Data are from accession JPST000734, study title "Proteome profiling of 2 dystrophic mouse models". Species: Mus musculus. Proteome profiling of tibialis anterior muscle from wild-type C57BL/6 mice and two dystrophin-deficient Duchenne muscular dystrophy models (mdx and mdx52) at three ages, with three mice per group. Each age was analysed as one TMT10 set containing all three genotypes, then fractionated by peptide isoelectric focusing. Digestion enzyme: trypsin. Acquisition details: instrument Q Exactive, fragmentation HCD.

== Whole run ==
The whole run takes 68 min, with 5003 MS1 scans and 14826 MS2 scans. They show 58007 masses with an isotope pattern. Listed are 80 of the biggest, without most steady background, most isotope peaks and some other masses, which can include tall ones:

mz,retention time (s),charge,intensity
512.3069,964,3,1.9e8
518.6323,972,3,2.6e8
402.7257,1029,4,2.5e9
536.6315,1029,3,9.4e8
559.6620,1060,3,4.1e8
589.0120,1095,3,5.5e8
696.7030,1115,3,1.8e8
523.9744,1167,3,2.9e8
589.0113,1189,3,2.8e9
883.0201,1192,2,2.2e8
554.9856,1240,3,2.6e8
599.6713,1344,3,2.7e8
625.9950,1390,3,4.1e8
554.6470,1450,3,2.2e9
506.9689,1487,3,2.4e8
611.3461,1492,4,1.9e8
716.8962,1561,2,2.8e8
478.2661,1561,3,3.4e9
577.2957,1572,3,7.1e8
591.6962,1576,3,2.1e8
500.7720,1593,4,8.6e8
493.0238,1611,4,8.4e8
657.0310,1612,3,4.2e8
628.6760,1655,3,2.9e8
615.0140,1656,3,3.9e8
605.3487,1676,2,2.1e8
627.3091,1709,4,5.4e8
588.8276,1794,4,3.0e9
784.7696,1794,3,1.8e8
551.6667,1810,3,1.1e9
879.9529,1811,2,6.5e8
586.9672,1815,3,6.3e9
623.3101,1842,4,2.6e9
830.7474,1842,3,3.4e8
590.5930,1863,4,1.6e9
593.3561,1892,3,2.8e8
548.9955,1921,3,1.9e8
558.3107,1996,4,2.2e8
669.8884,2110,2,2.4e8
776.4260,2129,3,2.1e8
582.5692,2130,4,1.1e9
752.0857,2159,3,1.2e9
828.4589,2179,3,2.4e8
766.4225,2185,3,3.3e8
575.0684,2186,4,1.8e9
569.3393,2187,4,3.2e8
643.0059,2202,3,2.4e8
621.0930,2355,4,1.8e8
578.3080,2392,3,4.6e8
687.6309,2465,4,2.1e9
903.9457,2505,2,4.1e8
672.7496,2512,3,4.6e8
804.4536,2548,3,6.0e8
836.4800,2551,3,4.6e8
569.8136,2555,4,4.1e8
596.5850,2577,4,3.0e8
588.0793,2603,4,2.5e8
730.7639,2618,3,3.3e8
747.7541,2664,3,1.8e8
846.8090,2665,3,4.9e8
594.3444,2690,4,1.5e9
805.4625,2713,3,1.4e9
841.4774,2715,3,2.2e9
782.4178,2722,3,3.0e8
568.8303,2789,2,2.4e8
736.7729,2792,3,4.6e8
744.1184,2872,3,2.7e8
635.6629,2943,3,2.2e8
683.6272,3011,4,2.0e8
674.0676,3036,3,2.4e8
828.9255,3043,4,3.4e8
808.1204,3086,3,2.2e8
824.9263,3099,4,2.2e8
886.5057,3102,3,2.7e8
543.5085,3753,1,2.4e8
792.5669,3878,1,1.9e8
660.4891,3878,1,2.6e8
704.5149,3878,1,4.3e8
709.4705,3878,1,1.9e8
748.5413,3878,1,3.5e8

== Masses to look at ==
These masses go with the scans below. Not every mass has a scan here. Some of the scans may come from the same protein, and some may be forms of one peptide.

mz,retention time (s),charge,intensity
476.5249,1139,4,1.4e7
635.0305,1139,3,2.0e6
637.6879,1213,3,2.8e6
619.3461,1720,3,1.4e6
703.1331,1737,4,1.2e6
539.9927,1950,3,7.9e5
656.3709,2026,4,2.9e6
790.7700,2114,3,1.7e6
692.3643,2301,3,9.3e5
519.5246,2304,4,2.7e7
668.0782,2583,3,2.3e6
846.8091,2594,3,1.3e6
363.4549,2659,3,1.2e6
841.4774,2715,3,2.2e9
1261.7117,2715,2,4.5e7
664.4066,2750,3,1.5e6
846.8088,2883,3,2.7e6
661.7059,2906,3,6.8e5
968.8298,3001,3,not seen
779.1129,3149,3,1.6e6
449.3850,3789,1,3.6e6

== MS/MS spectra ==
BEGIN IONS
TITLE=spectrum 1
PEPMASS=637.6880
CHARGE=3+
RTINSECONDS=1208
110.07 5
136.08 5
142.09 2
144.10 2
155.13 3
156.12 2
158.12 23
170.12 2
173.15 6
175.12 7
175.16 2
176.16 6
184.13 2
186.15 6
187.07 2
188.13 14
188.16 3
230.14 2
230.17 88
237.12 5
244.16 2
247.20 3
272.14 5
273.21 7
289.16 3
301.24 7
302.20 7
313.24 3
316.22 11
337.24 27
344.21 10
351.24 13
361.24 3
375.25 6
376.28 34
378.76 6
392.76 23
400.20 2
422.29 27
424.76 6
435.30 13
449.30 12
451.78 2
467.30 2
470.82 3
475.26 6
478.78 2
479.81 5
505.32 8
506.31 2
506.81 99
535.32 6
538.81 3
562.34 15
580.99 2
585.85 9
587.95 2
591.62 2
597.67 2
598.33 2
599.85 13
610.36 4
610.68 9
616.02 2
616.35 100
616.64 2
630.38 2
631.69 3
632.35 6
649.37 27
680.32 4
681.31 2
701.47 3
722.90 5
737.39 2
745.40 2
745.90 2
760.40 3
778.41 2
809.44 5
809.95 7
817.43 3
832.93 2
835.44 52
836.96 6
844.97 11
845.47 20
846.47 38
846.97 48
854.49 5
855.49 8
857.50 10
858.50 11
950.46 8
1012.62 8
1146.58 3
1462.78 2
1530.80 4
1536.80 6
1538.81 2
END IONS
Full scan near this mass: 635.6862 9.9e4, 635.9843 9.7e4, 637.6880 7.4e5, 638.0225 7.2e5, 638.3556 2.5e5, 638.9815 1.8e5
Assigned peaks: 376.28 -> y1, 505.32 -> y2, 562.34 -> y3, 649.37 -> y4, 778.41 -> y5, 835.44 -> y6, 950.46 -> y7, 344.21 -> b1, 701.47 -> b2, 351.24 -> b2^2+, 424.76 -> b3^2+, 538.81 -> b5^2+, 244.16 -> y2-H2O^2+, 632.35 -> y4-NH3, 760.40 -> y5-H2O, 817.43 -> y6-H2O, 1146.58 -> y9-CH4SO, 1012.62 -> b5-CH4SO, 316.22 -> a1, 616.35 -> precursor-CH4SO^3+, 631.69 -> precursor-H2O^3+, 230.17 -> cleaved tag
Sequence: [+229.1629]-NK[+229.1629]M[+15.9949]IDGESGEK[+229.1629], probability 99%

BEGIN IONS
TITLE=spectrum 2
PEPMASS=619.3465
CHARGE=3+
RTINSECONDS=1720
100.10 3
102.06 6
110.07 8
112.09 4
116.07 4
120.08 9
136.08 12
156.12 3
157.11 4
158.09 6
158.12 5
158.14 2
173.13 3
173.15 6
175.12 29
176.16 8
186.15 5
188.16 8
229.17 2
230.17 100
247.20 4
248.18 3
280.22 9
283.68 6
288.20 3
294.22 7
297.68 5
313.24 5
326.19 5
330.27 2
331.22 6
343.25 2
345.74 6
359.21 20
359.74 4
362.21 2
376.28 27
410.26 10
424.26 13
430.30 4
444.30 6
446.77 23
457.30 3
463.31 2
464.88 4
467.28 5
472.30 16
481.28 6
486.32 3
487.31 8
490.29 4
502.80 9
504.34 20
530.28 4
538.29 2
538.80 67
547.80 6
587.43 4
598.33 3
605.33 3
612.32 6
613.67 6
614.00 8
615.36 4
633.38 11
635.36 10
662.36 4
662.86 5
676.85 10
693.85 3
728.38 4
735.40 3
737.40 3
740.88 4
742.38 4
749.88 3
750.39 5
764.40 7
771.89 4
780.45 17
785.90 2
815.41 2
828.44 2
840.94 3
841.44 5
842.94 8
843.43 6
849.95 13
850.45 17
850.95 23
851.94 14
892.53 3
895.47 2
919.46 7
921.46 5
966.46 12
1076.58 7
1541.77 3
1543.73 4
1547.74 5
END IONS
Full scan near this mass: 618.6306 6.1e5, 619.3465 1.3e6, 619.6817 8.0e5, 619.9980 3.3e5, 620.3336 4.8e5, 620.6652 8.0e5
Assigned peaks: 376.28 -> y1, 504.34 -> y2, 633.38 -> y3, 780.45 -> y4, 895.47 -> y5, 587.43 -> b1, 294.22 -> b1^2+, 359.74 -> b2^2+, 424.26 -> b3^2+, 481.28 -> b4^2+, 1076.58 -> b5, 538.80 -> b5^2+, 612.32 -> b6^2+, 676.85 -> b7^2+, 740.88 -> b8^2+, 486.32 -> y2-H2O, 487.31 -> y2-NH3, 615.36 -> y3-H2O, 530.28 -> b5-NH3^2+, 613.67 -> precursor-NH3^3+, 102.06 -> imm E, 120.08 -> imm F, 230.17 -> cleaved tag, 614.00 -> precursor-NH3^3+ iso1
Sequence: [+229.1629]-K[+229.1629]MENDFEQK[+229.1629], probability 99%
Probably co-isolated: [+229.1629]-EIYESDK[+229.1629]C[+57.0215]SIR (3+, m/z 620.00): 175.12 -> y1, 288.20 -> y2, 472.30 -> b2, 635.36 -> b3, 764.40 -> b4, 892.53 -> y5, 966.46 -> b6

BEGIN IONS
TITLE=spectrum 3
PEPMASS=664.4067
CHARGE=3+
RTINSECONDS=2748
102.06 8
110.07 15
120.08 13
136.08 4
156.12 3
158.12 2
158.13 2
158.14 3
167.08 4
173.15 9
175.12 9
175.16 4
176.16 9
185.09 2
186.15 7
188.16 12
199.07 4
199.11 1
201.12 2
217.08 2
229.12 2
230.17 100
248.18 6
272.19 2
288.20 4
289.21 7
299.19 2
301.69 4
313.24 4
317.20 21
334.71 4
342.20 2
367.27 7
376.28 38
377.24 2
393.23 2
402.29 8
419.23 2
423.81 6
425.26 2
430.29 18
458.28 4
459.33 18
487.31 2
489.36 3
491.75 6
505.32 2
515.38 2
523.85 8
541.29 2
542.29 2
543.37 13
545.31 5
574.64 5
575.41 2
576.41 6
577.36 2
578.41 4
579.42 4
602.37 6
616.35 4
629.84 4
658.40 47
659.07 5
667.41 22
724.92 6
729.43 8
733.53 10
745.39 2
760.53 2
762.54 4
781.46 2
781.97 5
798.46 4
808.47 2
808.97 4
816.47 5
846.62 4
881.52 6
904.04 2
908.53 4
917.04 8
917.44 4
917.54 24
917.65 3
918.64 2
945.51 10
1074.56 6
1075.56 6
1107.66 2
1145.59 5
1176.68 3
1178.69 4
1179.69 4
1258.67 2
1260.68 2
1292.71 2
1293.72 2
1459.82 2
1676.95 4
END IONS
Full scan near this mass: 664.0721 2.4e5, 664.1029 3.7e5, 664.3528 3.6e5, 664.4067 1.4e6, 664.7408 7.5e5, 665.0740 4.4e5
Assigned peaks: 376.28 -> y1, 733.53 -> y2, 367.27 -> y2^2+, 846.62 -> y3, 423.81 -> y3^2+, 917.65 -> y4, 459.33 -> y4^2+, 523.85 -> y5^2+, 667.41 -> y8^2+, 724.92 -> y9^2+, 781.46 -> y10^2+, 317.20 -> b1, 430.29 -> b2, 543.37 -> b3, 658.40 -> b4, 729.43 -> b5, 816.47 -> b6, 945.51 -> b7, 1074.56 -> b8, 1145.59 -> b9, 1258.67 -> b10, 808.47 -> b11^2+, 798.46 -> b6-H2O, 289.21 -> a1, 402.29 -> a2, 515.38 -> a3, 199.07 -> internal-SE-H2O, 201.12 -> internal-LD-CO, 217.08 -> internal-SE, 229.12 -> internal-LD, 342.20 -> internal-LLD, 102.06 -> imm E, 230.17 -> cleaved tag, 1075.56 -> b8 iso1
Sequence: [+229.1629]-SLLDASEEAIK[+229.1629]K[+229.1629], probability 99%

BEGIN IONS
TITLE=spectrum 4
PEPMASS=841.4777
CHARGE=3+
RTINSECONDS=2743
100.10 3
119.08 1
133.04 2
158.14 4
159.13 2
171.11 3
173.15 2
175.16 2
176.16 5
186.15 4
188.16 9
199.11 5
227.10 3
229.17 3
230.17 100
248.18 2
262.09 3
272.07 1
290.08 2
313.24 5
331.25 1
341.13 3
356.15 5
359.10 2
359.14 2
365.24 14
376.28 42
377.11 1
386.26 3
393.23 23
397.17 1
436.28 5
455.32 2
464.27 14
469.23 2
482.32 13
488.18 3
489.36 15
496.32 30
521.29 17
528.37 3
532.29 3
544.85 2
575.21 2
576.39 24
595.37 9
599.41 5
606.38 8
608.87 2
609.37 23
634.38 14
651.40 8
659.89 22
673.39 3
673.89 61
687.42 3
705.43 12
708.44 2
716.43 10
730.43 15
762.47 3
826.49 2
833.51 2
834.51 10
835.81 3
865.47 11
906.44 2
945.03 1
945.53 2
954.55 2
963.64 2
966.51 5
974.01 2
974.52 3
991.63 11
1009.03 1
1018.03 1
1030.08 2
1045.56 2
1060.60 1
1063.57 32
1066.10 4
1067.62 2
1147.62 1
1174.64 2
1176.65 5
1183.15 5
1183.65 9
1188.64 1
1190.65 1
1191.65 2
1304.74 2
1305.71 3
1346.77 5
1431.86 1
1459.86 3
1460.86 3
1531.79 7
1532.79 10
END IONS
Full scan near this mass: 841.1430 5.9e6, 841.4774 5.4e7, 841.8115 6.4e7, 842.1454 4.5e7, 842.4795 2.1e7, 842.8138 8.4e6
Assigned peaks: 376.28 -> y1, 489.36 -> y2, 576.39 -> y3, 705.43 -> y4, 865.47 -> y5, 966.51 -> y6, 1063.57 -> y7, 532.29 -> y7^2+, 1176.65 -> y8, 1531.79 -> y11, 945.03 -> y12^2+, 1030.08 -> y14^2+, 393.23 -> b1, 464.27 -> b2, 521.29 -> b3, 634.38 -> b4, 991.63 -> b5, 496.32 -> b5^2+, 544.85 -> b6^2+, 609.37 -> b7^2+, 1346.77 -> b8, 673.89 -> b8^2+, 1459.86 -> b9, 730.43 -> b9^2+, 974.01 -> b13^2+, 687.42 -> y4-H2O, 1045.56 -> y7-H2O, 365.24 -> a1, 436.28 -> a2, 606.38 -> a4, 963.64 -> a5, 1431.86 -> a9, 835.81 -> precursor-NH3^3+, 171.11 -> internal-GL, 199.11 -> internal-PT, 227.10 -> internal-PE, 262.09 -> internal-TC[+57.0215], 272.07 -> internal-C[+57.0215]E-H2O, 290.08 -> internal-C[+57.0215]E, 341.13 -> internal-PTC[+57.0215]-H2O, 356.15 -> internal-PEE, 359.10 -> internal-C[+57.0215]ES-H2O, 359.14 -> internal-PTC[+57.0215], 377.11 -> internal-C[+57.0215]ES, 455.32 -> internal-K[+229.1629]P, 469.23 -> internal-PEEL, 488.18 -> internal-PTC[+57.0215]E, 528.37 -> internal-GLK[+229.1629], 575.21 -> internal-PTC[+57.0215]ES, 599.41 -> internal-AGLK[+229.1629], 133.04 -> imm C(cam), 230.17 -> cleaved tag, 945.53 -> y12^2+ iso1, 974.52 -> b13^2+ iso1, 1460.86 -> b9 iso1, 1532.79 -> y11 iso1
Sequence: [+229.1629]-YAGLK[+229.1629]PEELPTC[+57.0215]ESLK[+229.1629], probability 99%

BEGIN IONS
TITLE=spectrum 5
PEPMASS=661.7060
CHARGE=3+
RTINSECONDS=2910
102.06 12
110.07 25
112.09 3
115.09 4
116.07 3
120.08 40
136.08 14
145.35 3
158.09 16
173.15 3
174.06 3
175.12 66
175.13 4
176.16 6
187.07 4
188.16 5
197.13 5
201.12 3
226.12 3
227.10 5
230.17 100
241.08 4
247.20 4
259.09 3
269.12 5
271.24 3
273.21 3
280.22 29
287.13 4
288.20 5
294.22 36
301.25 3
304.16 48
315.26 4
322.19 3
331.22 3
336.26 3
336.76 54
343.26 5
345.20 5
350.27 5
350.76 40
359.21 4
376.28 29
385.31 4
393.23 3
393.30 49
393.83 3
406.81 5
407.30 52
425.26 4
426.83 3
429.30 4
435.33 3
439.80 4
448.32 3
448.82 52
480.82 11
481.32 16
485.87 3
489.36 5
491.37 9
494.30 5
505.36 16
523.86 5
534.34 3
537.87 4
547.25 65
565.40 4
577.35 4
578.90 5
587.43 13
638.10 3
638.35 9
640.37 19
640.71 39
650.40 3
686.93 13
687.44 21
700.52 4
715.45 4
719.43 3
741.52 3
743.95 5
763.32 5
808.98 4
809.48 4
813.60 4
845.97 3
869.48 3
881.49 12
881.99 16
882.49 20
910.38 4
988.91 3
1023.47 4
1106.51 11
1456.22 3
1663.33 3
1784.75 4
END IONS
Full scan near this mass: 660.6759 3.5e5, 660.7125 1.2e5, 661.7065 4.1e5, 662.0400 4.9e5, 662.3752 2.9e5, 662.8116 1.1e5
Assigned peaks: 175.12 -> y1, 304.16 -> y2, 547.25 -> y5, 763.32 -> y7, 910.38 -> y8, 1023.47 -> y9, 587.43 -> b1, 294.22 -> b1^2+, 700.52 -> b2, 350.76 -> b2^2+, 813.60 -> b3, 407.30 -> b3^2+, 480.82 -> b4^2+, 158.09 -> y1-NH3, 287.13 -> y2-NH3, 1106.51 -> y10-CH4SO, 640.37 -> precursor-CH4SO^3+, 102.06 -> imm E, 112.09 -> imm R-NH3, 120.08 -> imm F, 230.17 -> cleaved tag, 640.71 -> precursor-CH4SO^3+ iso1
Sequence: [+229.1629]-K[+229.1629]IIM[+15.9949]LFTDGGEER, probability 99%

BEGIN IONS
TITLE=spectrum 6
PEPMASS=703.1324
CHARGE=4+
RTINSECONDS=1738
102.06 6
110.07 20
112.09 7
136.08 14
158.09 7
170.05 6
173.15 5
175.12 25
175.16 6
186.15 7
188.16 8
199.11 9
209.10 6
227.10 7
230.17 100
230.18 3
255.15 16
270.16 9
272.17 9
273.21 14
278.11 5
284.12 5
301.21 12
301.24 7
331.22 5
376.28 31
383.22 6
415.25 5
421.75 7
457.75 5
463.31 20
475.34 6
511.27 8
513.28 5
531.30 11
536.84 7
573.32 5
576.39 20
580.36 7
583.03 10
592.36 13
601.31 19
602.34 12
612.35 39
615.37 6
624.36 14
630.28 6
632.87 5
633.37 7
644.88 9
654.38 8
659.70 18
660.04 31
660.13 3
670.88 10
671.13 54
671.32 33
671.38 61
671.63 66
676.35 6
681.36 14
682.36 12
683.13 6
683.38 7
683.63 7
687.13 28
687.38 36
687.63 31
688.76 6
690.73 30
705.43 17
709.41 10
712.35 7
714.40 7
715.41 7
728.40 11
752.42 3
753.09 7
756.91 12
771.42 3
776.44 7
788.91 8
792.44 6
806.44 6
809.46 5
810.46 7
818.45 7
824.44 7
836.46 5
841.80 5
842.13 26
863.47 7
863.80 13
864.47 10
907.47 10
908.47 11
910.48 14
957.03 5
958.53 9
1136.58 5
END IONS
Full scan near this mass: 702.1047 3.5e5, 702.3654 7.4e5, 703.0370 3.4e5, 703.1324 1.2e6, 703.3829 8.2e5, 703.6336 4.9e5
Assigned peaks: 175.12 -> y1, 272.17 -> y2, 676.35 -> y6, 301.21 -> b1, 531.30 -> b3, 602.34 -> b4, 715.41 -> b5, 536.84 -> b6^2+, 580.36 -> b7^2+, 644.88 -> b8^2+, 709.41 -> b9^2+, 592.36 -> b10^3+, 158.09 -> y1-NH3, 255.15 -> y2-NH3, 612.35 -> y6-CH4SO, 513.28 -> b3-H2O, 273.21 -> a1, 687.13 -> precursor-CH4SO^4+, 102.06 -> imm E, 112.09 -> imm R-NH3, 230.17 -> cleaved tag, 687.38 -> precursor-CH4SO^4+ iso1, 687.63 -> precursor-CH4SO^4+ iso2
Sequence: [+229.1629]-ATEALK[+229.1629]SEEK[+229.1629]PM[+15.9949]DVSAM[+15.9949]PR, probability 90%

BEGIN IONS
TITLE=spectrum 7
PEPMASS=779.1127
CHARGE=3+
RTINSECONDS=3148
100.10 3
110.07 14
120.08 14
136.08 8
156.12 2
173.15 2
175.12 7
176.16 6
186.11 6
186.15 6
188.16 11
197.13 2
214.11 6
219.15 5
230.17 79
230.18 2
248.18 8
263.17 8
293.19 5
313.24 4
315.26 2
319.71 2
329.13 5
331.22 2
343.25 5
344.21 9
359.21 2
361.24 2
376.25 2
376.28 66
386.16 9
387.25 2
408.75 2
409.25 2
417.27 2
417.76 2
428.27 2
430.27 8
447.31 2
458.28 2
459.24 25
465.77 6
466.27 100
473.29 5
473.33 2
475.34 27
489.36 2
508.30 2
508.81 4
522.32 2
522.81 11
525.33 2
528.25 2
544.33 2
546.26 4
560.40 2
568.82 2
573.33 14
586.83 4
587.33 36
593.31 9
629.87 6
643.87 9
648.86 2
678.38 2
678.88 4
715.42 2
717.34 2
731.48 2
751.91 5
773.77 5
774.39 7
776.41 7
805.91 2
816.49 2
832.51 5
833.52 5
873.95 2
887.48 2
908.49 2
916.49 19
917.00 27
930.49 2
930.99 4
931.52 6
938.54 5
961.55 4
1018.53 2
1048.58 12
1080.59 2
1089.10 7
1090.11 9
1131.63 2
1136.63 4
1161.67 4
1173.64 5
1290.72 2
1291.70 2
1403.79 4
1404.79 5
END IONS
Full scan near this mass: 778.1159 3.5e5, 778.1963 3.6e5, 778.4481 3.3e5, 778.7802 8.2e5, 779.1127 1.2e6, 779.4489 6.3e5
Assigned peaks: none made
Sequence: unidentified

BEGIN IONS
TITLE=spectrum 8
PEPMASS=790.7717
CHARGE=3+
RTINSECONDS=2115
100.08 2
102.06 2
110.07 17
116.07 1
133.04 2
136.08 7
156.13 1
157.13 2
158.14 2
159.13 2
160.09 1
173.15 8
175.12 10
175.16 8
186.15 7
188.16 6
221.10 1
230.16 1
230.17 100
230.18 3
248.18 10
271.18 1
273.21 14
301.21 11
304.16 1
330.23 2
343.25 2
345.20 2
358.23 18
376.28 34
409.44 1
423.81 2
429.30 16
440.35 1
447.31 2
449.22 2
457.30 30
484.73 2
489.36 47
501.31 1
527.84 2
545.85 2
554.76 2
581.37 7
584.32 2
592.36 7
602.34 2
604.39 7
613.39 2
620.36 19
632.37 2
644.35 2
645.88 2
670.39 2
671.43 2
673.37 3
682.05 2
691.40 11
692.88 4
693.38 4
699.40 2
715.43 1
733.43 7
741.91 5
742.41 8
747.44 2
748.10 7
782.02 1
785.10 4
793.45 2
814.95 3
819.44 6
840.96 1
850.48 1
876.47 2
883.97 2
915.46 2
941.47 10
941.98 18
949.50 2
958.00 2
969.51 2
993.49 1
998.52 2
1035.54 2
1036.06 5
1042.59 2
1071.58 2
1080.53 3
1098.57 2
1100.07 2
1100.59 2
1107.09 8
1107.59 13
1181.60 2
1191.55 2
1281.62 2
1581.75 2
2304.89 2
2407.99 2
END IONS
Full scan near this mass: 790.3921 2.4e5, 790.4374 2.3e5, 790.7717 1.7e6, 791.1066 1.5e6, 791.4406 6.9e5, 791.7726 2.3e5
Assigned peaks: 376.28 -> y1, 489.36 -> y2, 604.39 -> y3, 733.43 -> y4, 545.85 -> y5^2+, 581.37 -> y6^2+, 645.88 -> y7^2+, 1035.54 -> y14^2+, 301.21 -> b1, 358.23 -> b2, 457.30 -> b3, 620.36 -> b4, 691.40 -> b5, 1080.53 -> b8, 819.44 -> b11^2+, 883.97 -> b12^2+, 941.47 -> b13^2+, 273.21 -> a1, 330.23 -> a2, 429.30 -> a3, 592.36 -> a4, 785.10 -> precursor-NH3^3+, 584.32 -> internal-K[+229.1629]ED-H2O, 602.34 -> internal-K[+229.1629]ED, 673.37 -> internal-AK[+229.1629]ED, 102.06 -> imm E, 133.04 -> imm C(cam), 136.08 -> imm Y, 230.17 -> cleaved tag, 941.98 -> b13^2+ iso1
Sequence: [+229.1629]-AGVYATC[+57.0215]QEAK[+229.1629]EDIK[+229.1629], probability 99%

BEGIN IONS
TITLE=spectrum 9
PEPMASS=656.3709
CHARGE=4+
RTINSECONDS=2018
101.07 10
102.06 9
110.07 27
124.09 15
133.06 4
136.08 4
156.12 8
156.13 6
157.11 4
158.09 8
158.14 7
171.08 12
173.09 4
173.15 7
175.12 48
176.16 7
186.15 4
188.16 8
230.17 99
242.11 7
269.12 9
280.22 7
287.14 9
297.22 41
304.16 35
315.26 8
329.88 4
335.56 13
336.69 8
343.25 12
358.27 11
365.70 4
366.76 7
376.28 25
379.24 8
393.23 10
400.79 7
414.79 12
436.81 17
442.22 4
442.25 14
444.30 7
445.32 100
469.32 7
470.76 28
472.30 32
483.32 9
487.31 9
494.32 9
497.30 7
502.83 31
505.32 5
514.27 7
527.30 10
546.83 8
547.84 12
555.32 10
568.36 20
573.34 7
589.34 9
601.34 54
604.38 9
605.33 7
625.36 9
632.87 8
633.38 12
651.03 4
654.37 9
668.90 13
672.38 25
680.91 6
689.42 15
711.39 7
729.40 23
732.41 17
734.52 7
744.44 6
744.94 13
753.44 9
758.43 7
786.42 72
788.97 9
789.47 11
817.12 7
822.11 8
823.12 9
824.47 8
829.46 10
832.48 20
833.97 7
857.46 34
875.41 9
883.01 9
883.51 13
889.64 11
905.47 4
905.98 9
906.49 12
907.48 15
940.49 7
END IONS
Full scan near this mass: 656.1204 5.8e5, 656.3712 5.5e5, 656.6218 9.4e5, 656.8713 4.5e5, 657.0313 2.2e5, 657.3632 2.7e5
Assigned peaks: 175.12 -> y1, 889.64 -> y3, 445.32 -> y3^2+, 297.22 -> y3^3+, 789.47 -> y9^2+, 883.51 -> y11^2+, 589.34 -> y11^3+, 651.03 -> y14^3+, 343.25 -> b1, 472.30 -> b2, 601.34 -> b3, 672.38 -> b4, 729.40 -> b5, 786.42 -> b6, 857.46 -> b7, 157.11 -> y1-H2O, 158.09 -> y1-NH3, 436.81 -> y3-NH3^2+, 680.91 -> y7-H2O^2+, 744.94 -> y8-H2O^2+, 824.47 -> y10-NH3^2+, 654.37 -> b4-H2O, 711.39 -> b5-H2O, 940.49 -> b8-H2O, 315.26 -> a1, 444.30 -> a2, 573.34 -> a3, 758.43 -> a6, 829.46 -> a7, 173.09 -> internal-AT, 269.12 -> internal-SAQ-H2O, 287.14 -> internal-SAQ, 101.07 -> imm Q, 102.06 -> imm E, 230.17 -> cleaved tag
Sequence: [+229.1629]-LEEAGGATSAQVEM[+15.9949]NK[+229.1629]K[+229.1629]R, probability 99%

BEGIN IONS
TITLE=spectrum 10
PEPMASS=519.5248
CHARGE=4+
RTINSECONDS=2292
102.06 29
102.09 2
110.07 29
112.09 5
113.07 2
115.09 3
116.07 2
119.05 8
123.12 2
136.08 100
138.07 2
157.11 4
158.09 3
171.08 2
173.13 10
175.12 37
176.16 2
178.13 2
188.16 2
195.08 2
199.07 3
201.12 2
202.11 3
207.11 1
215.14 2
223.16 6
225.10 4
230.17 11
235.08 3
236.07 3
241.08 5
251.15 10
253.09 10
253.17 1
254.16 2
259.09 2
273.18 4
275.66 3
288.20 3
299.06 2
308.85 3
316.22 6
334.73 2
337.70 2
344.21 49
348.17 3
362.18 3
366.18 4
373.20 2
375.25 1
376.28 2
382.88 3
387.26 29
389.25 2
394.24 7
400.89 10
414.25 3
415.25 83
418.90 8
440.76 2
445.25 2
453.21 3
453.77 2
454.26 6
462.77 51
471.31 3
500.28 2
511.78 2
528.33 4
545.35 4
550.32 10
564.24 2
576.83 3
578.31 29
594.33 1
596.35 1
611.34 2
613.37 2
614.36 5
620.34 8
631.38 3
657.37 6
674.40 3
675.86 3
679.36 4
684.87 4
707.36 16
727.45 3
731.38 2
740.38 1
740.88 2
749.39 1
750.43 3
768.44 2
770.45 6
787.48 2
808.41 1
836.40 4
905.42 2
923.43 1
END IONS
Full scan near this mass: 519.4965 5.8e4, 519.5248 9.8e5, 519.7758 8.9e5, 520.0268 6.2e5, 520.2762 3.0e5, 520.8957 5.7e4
Assigned peaks: 175.12 -> y1, 545.35 -> y4, 273.18 -> y4^2+, 674.40 -> y5, 337.70 -> y5^2+, 787.48 -> y6, 394.24 -> y6^2+, 462.77 -> y7^2+, 308.85 -> y7^3+, 576.83 -> y9^2+, 620.34 -> y10^2+, 684.87 -> y11^2+, 749.39 -> y12^2+, 344.21 -> b1, 415.25 -> b2, 578.31 -> b3, 707.36 -> b4, 836.40 -> b5, 923.43 -> b6, 157.11 -> y1-H2O, 158.09 -> y1-NH3, 528.33 -> y4-NH3, 657.37 -> y5-NH3, 770.45 -> y6-NH3, 453.77 -> y7-H2O^2+, 454.26 -> y7-NH3^2+, 511.78 -> y8-NH3^2+, 611.34 -> y10-H2O^2+, 675.86 -> y11-H2O^2+, 740.38 -> y12-H2O^2+, 740.88 -> y12-NH3^2+, 905.42 -> b6-H2O, 316.22 -> a1, 387.26 -> a2, 550.32 -> a3, 679.36 -> a4, 808.41 -> a5, 173.13 -> internal-SL-CO, 201.12 -> internal-SL, 215.14 -> internal-TL, 223.16 -> internal-HL-CO, 225.10 -> internal-DH-CO, 241.08 -> internal-EE-H2O, 251.15 -> internal-HL, 253.09 -> internal-DH, 259.09 -> internal-EE, 366.18 -> internal-LDH, 453.21 -> internal-SLDH, 500.28 -> internal-ETLR, 102.06 -> imm E, 110.07 -> imm H, 112.09 -> imm R-NH3, 136.08 -> imm Y, 230.17 -> cleaved tag
Sequence: [+229.1629]-NAYEESLDHLETLRR, probability 99%

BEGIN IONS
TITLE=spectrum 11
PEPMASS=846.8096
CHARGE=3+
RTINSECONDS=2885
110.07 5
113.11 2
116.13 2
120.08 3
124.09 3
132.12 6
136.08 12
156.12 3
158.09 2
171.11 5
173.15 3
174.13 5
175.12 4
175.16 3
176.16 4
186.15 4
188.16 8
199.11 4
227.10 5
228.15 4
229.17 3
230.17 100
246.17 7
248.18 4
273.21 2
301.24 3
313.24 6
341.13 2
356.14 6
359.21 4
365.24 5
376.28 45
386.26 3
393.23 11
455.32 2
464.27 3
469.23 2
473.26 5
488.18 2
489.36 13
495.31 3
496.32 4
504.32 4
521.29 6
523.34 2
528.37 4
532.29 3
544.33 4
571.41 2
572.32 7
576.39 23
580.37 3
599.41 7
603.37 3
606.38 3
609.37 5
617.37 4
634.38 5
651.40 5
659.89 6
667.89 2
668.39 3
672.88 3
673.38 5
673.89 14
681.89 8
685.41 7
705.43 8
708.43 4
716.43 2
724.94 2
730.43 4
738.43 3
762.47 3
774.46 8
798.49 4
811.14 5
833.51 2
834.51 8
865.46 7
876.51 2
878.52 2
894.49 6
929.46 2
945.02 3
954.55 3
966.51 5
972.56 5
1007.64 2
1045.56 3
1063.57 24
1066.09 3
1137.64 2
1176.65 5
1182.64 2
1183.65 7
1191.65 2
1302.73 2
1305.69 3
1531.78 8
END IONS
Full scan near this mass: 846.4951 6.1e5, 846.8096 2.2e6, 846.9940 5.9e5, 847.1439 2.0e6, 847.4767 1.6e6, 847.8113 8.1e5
Assigned peaks: none made
Sequence: none found

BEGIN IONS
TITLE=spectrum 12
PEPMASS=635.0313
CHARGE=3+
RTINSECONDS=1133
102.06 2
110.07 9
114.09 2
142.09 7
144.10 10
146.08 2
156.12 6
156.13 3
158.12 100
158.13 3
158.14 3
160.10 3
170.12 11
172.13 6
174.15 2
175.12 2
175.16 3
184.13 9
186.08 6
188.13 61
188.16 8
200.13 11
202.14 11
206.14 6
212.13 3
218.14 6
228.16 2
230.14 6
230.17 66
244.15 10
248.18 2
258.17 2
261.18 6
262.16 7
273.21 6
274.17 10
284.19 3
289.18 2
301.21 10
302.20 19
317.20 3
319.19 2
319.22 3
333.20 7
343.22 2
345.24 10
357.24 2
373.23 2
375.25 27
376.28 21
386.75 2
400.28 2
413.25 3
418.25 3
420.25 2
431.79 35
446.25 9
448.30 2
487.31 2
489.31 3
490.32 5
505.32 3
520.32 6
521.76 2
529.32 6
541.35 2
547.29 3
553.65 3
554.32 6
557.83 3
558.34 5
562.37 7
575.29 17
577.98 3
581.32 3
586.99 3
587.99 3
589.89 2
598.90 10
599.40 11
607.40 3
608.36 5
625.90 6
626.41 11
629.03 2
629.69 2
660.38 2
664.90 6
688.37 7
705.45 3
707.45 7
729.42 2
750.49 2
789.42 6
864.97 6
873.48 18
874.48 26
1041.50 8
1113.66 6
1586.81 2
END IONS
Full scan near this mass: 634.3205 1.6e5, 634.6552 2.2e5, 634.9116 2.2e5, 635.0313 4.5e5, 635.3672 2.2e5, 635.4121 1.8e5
Assigned peaks: 376.28 -> y1, 505.32 -> y2, 431.79 -> y3^2+, 489.31 -> y4^2+, 557.83 -> y5^2+, 608.36 -> y6^2+, 664.90 -> y7^2+, 729.42 -> y8^2+, 317.20 -> b1, 446.25 -> b2, 575.29 -> b3, 688.37 -> b4, 789.42 -> b5, 1041.50 -> b7, 487.31 -> y2-H2O, 244.15 -> y2-H2O^2+, 418.25 -> a2, 547.29 -> a3, 660.38 -> a4, 629.03 -> precursor-H2O^3+, 102.06 -> imm E, 110.07 -> imm H, 230.17 -> cleaved tag
Sequence: [+229.1629]-SEEITHDK[+229.1629]EK[+229.1629], probability 99%

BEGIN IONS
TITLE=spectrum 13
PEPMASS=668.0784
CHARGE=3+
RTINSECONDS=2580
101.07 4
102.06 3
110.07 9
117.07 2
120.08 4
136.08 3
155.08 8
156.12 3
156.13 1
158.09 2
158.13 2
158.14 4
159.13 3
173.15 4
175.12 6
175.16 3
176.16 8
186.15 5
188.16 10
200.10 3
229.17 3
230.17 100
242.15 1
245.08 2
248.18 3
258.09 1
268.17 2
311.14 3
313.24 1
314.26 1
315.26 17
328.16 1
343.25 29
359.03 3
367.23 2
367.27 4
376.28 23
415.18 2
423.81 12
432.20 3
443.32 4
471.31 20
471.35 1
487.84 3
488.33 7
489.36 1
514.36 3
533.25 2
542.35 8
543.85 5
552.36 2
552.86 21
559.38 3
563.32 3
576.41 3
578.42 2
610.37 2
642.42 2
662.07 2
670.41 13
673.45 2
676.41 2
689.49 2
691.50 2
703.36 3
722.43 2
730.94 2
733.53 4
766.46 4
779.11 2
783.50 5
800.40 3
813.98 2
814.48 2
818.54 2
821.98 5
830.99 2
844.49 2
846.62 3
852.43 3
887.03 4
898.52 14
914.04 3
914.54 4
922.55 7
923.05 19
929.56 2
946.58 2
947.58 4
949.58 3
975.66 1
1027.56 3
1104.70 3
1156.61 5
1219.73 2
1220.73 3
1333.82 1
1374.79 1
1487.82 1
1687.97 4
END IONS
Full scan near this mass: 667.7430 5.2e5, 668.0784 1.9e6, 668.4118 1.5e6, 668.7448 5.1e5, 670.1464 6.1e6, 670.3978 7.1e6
Assigned peaks: 376.28 -> y1, 733.53 -> y2, 367.27 -> y2^2+, 846.62 -> y3, 423.81 -> y3^2+, 975.66 -> y4, 488.33 -> y4^2+, 1104.70 -> y5, 552.86 -> y5^2+, 1219.73 -> y6, 610.37 -> y6^2+, 730.94 -> y8^2+, 766.46 -> y9^2+, 343.25 -> b1, 471.31 -> b2, 542.35 -> b3, 670.41 -> b4, 783.50 -> b5, 898.52 -> b6, 1027.56 -> b7, 1156.61 -> b8, 813.98 -> b10^2+, 543.85 -> y5-H2O^2+, 722.43 -> y8-NH3^2+, 821.98 -> y10-NH3^2+, 315.26 -> a1, 443.32 -> a2, 514.36 -> a3, 642.42 -> a4, 662.07 -> precursor-H2O^3+, 200.10 -> internal-QA, 242.15 -> internal-QL, 245.08 -> internal-DE, 328.16 -> internal-QAQ, 471.35 -> internal-LK[+229.1629], 101.07 -> imm Q, 102.06 -> imm E, 230.17 -> cleaved tag, 814.48 -> b10^2+ iso1, 1220.73 -> y6 iso1
Sequence: [+229.1629]-LQAQLDEELK[+229.1629]K[+229.1629], probability 99%

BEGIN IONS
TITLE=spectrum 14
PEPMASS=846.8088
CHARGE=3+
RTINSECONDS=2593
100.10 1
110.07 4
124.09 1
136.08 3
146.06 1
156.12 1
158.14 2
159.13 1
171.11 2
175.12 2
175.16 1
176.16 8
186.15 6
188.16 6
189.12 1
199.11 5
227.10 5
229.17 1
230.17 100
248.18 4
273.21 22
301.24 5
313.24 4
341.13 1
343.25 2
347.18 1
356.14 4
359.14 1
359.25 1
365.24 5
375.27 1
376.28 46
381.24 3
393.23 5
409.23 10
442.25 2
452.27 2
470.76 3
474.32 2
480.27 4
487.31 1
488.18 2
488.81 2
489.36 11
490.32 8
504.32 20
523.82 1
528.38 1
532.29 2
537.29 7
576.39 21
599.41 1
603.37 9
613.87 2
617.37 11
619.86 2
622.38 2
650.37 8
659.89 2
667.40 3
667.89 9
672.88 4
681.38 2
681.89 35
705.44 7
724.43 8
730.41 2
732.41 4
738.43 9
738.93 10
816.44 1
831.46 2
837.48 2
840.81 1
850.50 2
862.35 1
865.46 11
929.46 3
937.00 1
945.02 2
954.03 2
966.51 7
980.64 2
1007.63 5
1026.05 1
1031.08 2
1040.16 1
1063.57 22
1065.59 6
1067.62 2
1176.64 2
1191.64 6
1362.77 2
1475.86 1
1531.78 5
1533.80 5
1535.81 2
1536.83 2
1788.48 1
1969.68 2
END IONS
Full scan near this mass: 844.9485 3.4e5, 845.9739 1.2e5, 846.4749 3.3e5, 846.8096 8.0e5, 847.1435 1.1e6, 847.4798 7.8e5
Assigned peaks: none made
Sequence: no peptide assigned

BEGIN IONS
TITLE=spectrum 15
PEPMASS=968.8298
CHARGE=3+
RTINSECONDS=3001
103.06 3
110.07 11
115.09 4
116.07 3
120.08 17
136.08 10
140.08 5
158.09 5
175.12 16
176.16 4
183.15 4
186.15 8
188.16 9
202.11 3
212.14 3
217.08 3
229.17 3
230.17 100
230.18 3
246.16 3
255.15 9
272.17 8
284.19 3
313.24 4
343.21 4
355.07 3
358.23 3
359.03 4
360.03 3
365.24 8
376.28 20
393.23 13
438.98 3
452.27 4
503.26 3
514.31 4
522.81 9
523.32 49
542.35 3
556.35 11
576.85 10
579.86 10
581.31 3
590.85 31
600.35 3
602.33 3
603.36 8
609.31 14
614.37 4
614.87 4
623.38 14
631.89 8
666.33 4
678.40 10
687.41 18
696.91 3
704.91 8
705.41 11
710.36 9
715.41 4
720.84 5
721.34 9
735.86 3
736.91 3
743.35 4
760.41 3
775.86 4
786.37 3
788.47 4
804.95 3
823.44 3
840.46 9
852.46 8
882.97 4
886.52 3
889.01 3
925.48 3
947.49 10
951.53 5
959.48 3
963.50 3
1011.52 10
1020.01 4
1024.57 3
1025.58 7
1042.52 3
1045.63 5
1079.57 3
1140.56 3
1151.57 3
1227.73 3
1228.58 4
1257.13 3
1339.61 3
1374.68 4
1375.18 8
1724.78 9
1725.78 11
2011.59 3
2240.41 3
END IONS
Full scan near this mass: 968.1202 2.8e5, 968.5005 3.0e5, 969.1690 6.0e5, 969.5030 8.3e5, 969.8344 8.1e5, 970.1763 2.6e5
Assigned peaks: 175.12 -> y1, 272.17 -> y2, 343.21 -> y3, 603.36 -> y5, 1011.52 -> y9, 1140.56 -> y10, 1724.78 -> y15, 393.23 -> b1, 609.31 -> b3, 710.36 -> b4, 823.44 -> b5, 590.85 -> b6^2+, 882.97 -> b11^2+, 947.49 -> b12^2+, 1151.57 -> b16^2+, 158.09 -> y1-NH3, 255.15 -> y2-NH3, 365.24 -> a1, 452.27 -> a2, 581.31 -> a3, 120.08 -> imm F, 136.08 -> imm Y, 230.17 -> cleaved tag, 1725.78 -> y15 iso1
Sequence: [+229.1629]-YSETLK[+229.1629]PD[-18.0106]NFEESGYTFIAPR, probability 65%; [+229.1629]-YSETLK[+229.1629]PDNFE[-18.0106]ESGYTFIAPR, probability 20%
These differ only in where the modification sits.

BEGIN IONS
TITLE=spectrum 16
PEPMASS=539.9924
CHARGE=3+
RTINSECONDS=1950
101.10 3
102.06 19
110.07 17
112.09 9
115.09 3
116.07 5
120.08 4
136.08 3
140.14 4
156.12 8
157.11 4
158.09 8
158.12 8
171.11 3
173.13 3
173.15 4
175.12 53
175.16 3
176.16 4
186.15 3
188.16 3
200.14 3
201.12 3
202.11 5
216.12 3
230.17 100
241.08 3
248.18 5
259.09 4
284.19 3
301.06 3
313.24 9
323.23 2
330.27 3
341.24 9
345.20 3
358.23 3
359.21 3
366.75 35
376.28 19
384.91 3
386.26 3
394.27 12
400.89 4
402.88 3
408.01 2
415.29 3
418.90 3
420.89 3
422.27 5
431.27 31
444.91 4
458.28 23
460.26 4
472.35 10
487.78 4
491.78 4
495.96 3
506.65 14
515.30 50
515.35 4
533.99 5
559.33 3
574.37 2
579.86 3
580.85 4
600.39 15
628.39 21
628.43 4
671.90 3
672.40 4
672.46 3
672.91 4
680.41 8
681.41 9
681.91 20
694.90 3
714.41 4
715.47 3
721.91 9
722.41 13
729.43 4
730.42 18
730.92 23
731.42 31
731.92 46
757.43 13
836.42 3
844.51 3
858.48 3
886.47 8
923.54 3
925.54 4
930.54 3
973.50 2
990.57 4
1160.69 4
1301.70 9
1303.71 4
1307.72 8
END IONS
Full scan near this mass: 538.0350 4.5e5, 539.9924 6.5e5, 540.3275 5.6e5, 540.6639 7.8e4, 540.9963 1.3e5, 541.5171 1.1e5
Assigned peaks: 175.12 -> y1, 323.23 -> y3^2+, 366.75 -> y4^2+, 431.27 -> y5^2+, 990.57 -> y6, 1160.69 -> y8, 580.85 -> y8^2+, 458.28 -> b1, 515.30 -> b2, 628.39 -> b3, 757.43 -> b4, 886.47 -> b5, 973.50 -> b6, 157.11 -> y1-H2O, 158.09 -> y1-NH3, 515.35 -> y2-NH3, 628.43 -> y3-NH3, 715.47 -> y4-NH3, 844.51 -> y5-NH3, 422.27 -> y5-H2O^2+, 600.39 -> a3, 729.43 -> a4, 858.48 -> a5, 533.99 -> precursor-H2O^3+, 102.06 -> imm E, 112.09 -> imm R-NH3, 230.17 -> cleaved tag
Sequence: [+229.1629]-K[+100.0160]GIEESLK[+229.1629]R, probability 90%

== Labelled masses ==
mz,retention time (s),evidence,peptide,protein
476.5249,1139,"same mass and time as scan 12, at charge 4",[+229.1629]-SEEITHDK[+229.1629]EK[+229.1629],Ubr1
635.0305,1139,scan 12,[+229.1629]-SEEITHDK[+229.1629]EK[+229.1629],Ubr1
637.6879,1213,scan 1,[+229.1629]-NK[+229.1629]M[+15.9949]IDGESGEK[+229.1629],Cacna2d1
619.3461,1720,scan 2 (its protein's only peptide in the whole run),[+229.1629]-K[+229.1629]MENDFEQK[+229.1629],Diaph1 (rests on one peptide)
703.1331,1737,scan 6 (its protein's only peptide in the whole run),[+229.1629]-ATEALK[+229.1629]SEEK[+229.1629]PM[+15.9949]DVSAM[+15.9949]PR,Cep170 (rests on one peptide)
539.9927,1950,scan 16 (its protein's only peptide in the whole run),[+229.1629]-K[+100.0160]GIEESLK[+229.1629]R,Hadh (rests on one peptide)
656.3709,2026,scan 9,[+229.1629]-LEEAGGATSAQVEM[+15.9949]NK[+229.1629]K[+229.1629]R,Myh8
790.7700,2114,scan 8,[+229.1629]-AGVYATC[+57.0215]QEAK[+229.1629]EDIK[+229.1629],Ubr1
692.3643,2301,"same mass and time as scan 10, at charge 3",[+229.1629]-NAYEESLDHLETLRR,Myh8
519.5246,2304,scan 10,[+229.1629]-NAYEESLDHLETLRR,Myh8
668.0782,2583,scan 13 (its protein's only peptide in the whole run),[+229.1629]-LQAQLDEELK[+229.1629]K[+229.1629],Alox15 (rests on one peptide)
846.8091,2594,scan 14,unknown,-
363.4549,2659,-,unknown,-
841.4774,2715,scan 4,[+229.1629]-YAGLK[+229.1629]PEELPTC[+57.0215]ESLK[+229.1629],Pgam2
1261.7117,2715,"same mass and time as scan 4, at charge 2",[+229.1629]-YAGLK[+229.1629]PEELPTC[+57.0215]ESLK[+229.1629],Pgam2
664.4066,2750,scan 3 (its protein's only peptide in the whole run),[+229.1629]-SLLDASEEAIK[+229.1629]K[+229.1629],Vcl (rests on one peptide)
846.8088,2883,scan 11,unknown,-
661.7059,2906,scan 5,[+229.1629]-K[+229.1629]IIM[+15.9949]LFTDGGEER,Cacna2d1
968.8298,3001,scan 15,[+229.1629]-YSETLK[+229.1629]PD[-18.0106]NFEESGYTFIAPR (site uncertain),Cacna2d1
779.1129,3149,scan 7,unknown,-
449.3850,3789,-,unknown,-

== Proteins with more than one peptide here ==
- Scans 1, 5 and 15: 3 peptides of Voltage-dependent calcium channel subunit alpha-2/delta-1 (Cacna2d1, O08532). These scans cover residues 356-368, 576-586 and 644-664 of its 1103 residues.
- Scans 8 and 12: 2 peptides of E3 ubiquitin-protein ligase UBR1 (Ubr1, O70481). These scans cover residues 273-287 and 1010-1019 of its 1757 residues.
- Scans 9 and 10: 2 peptides of Myosin-8 (Myh8, P13542). These scans cover residues 1153-1170 and 1489-1503 of its 1937 residues.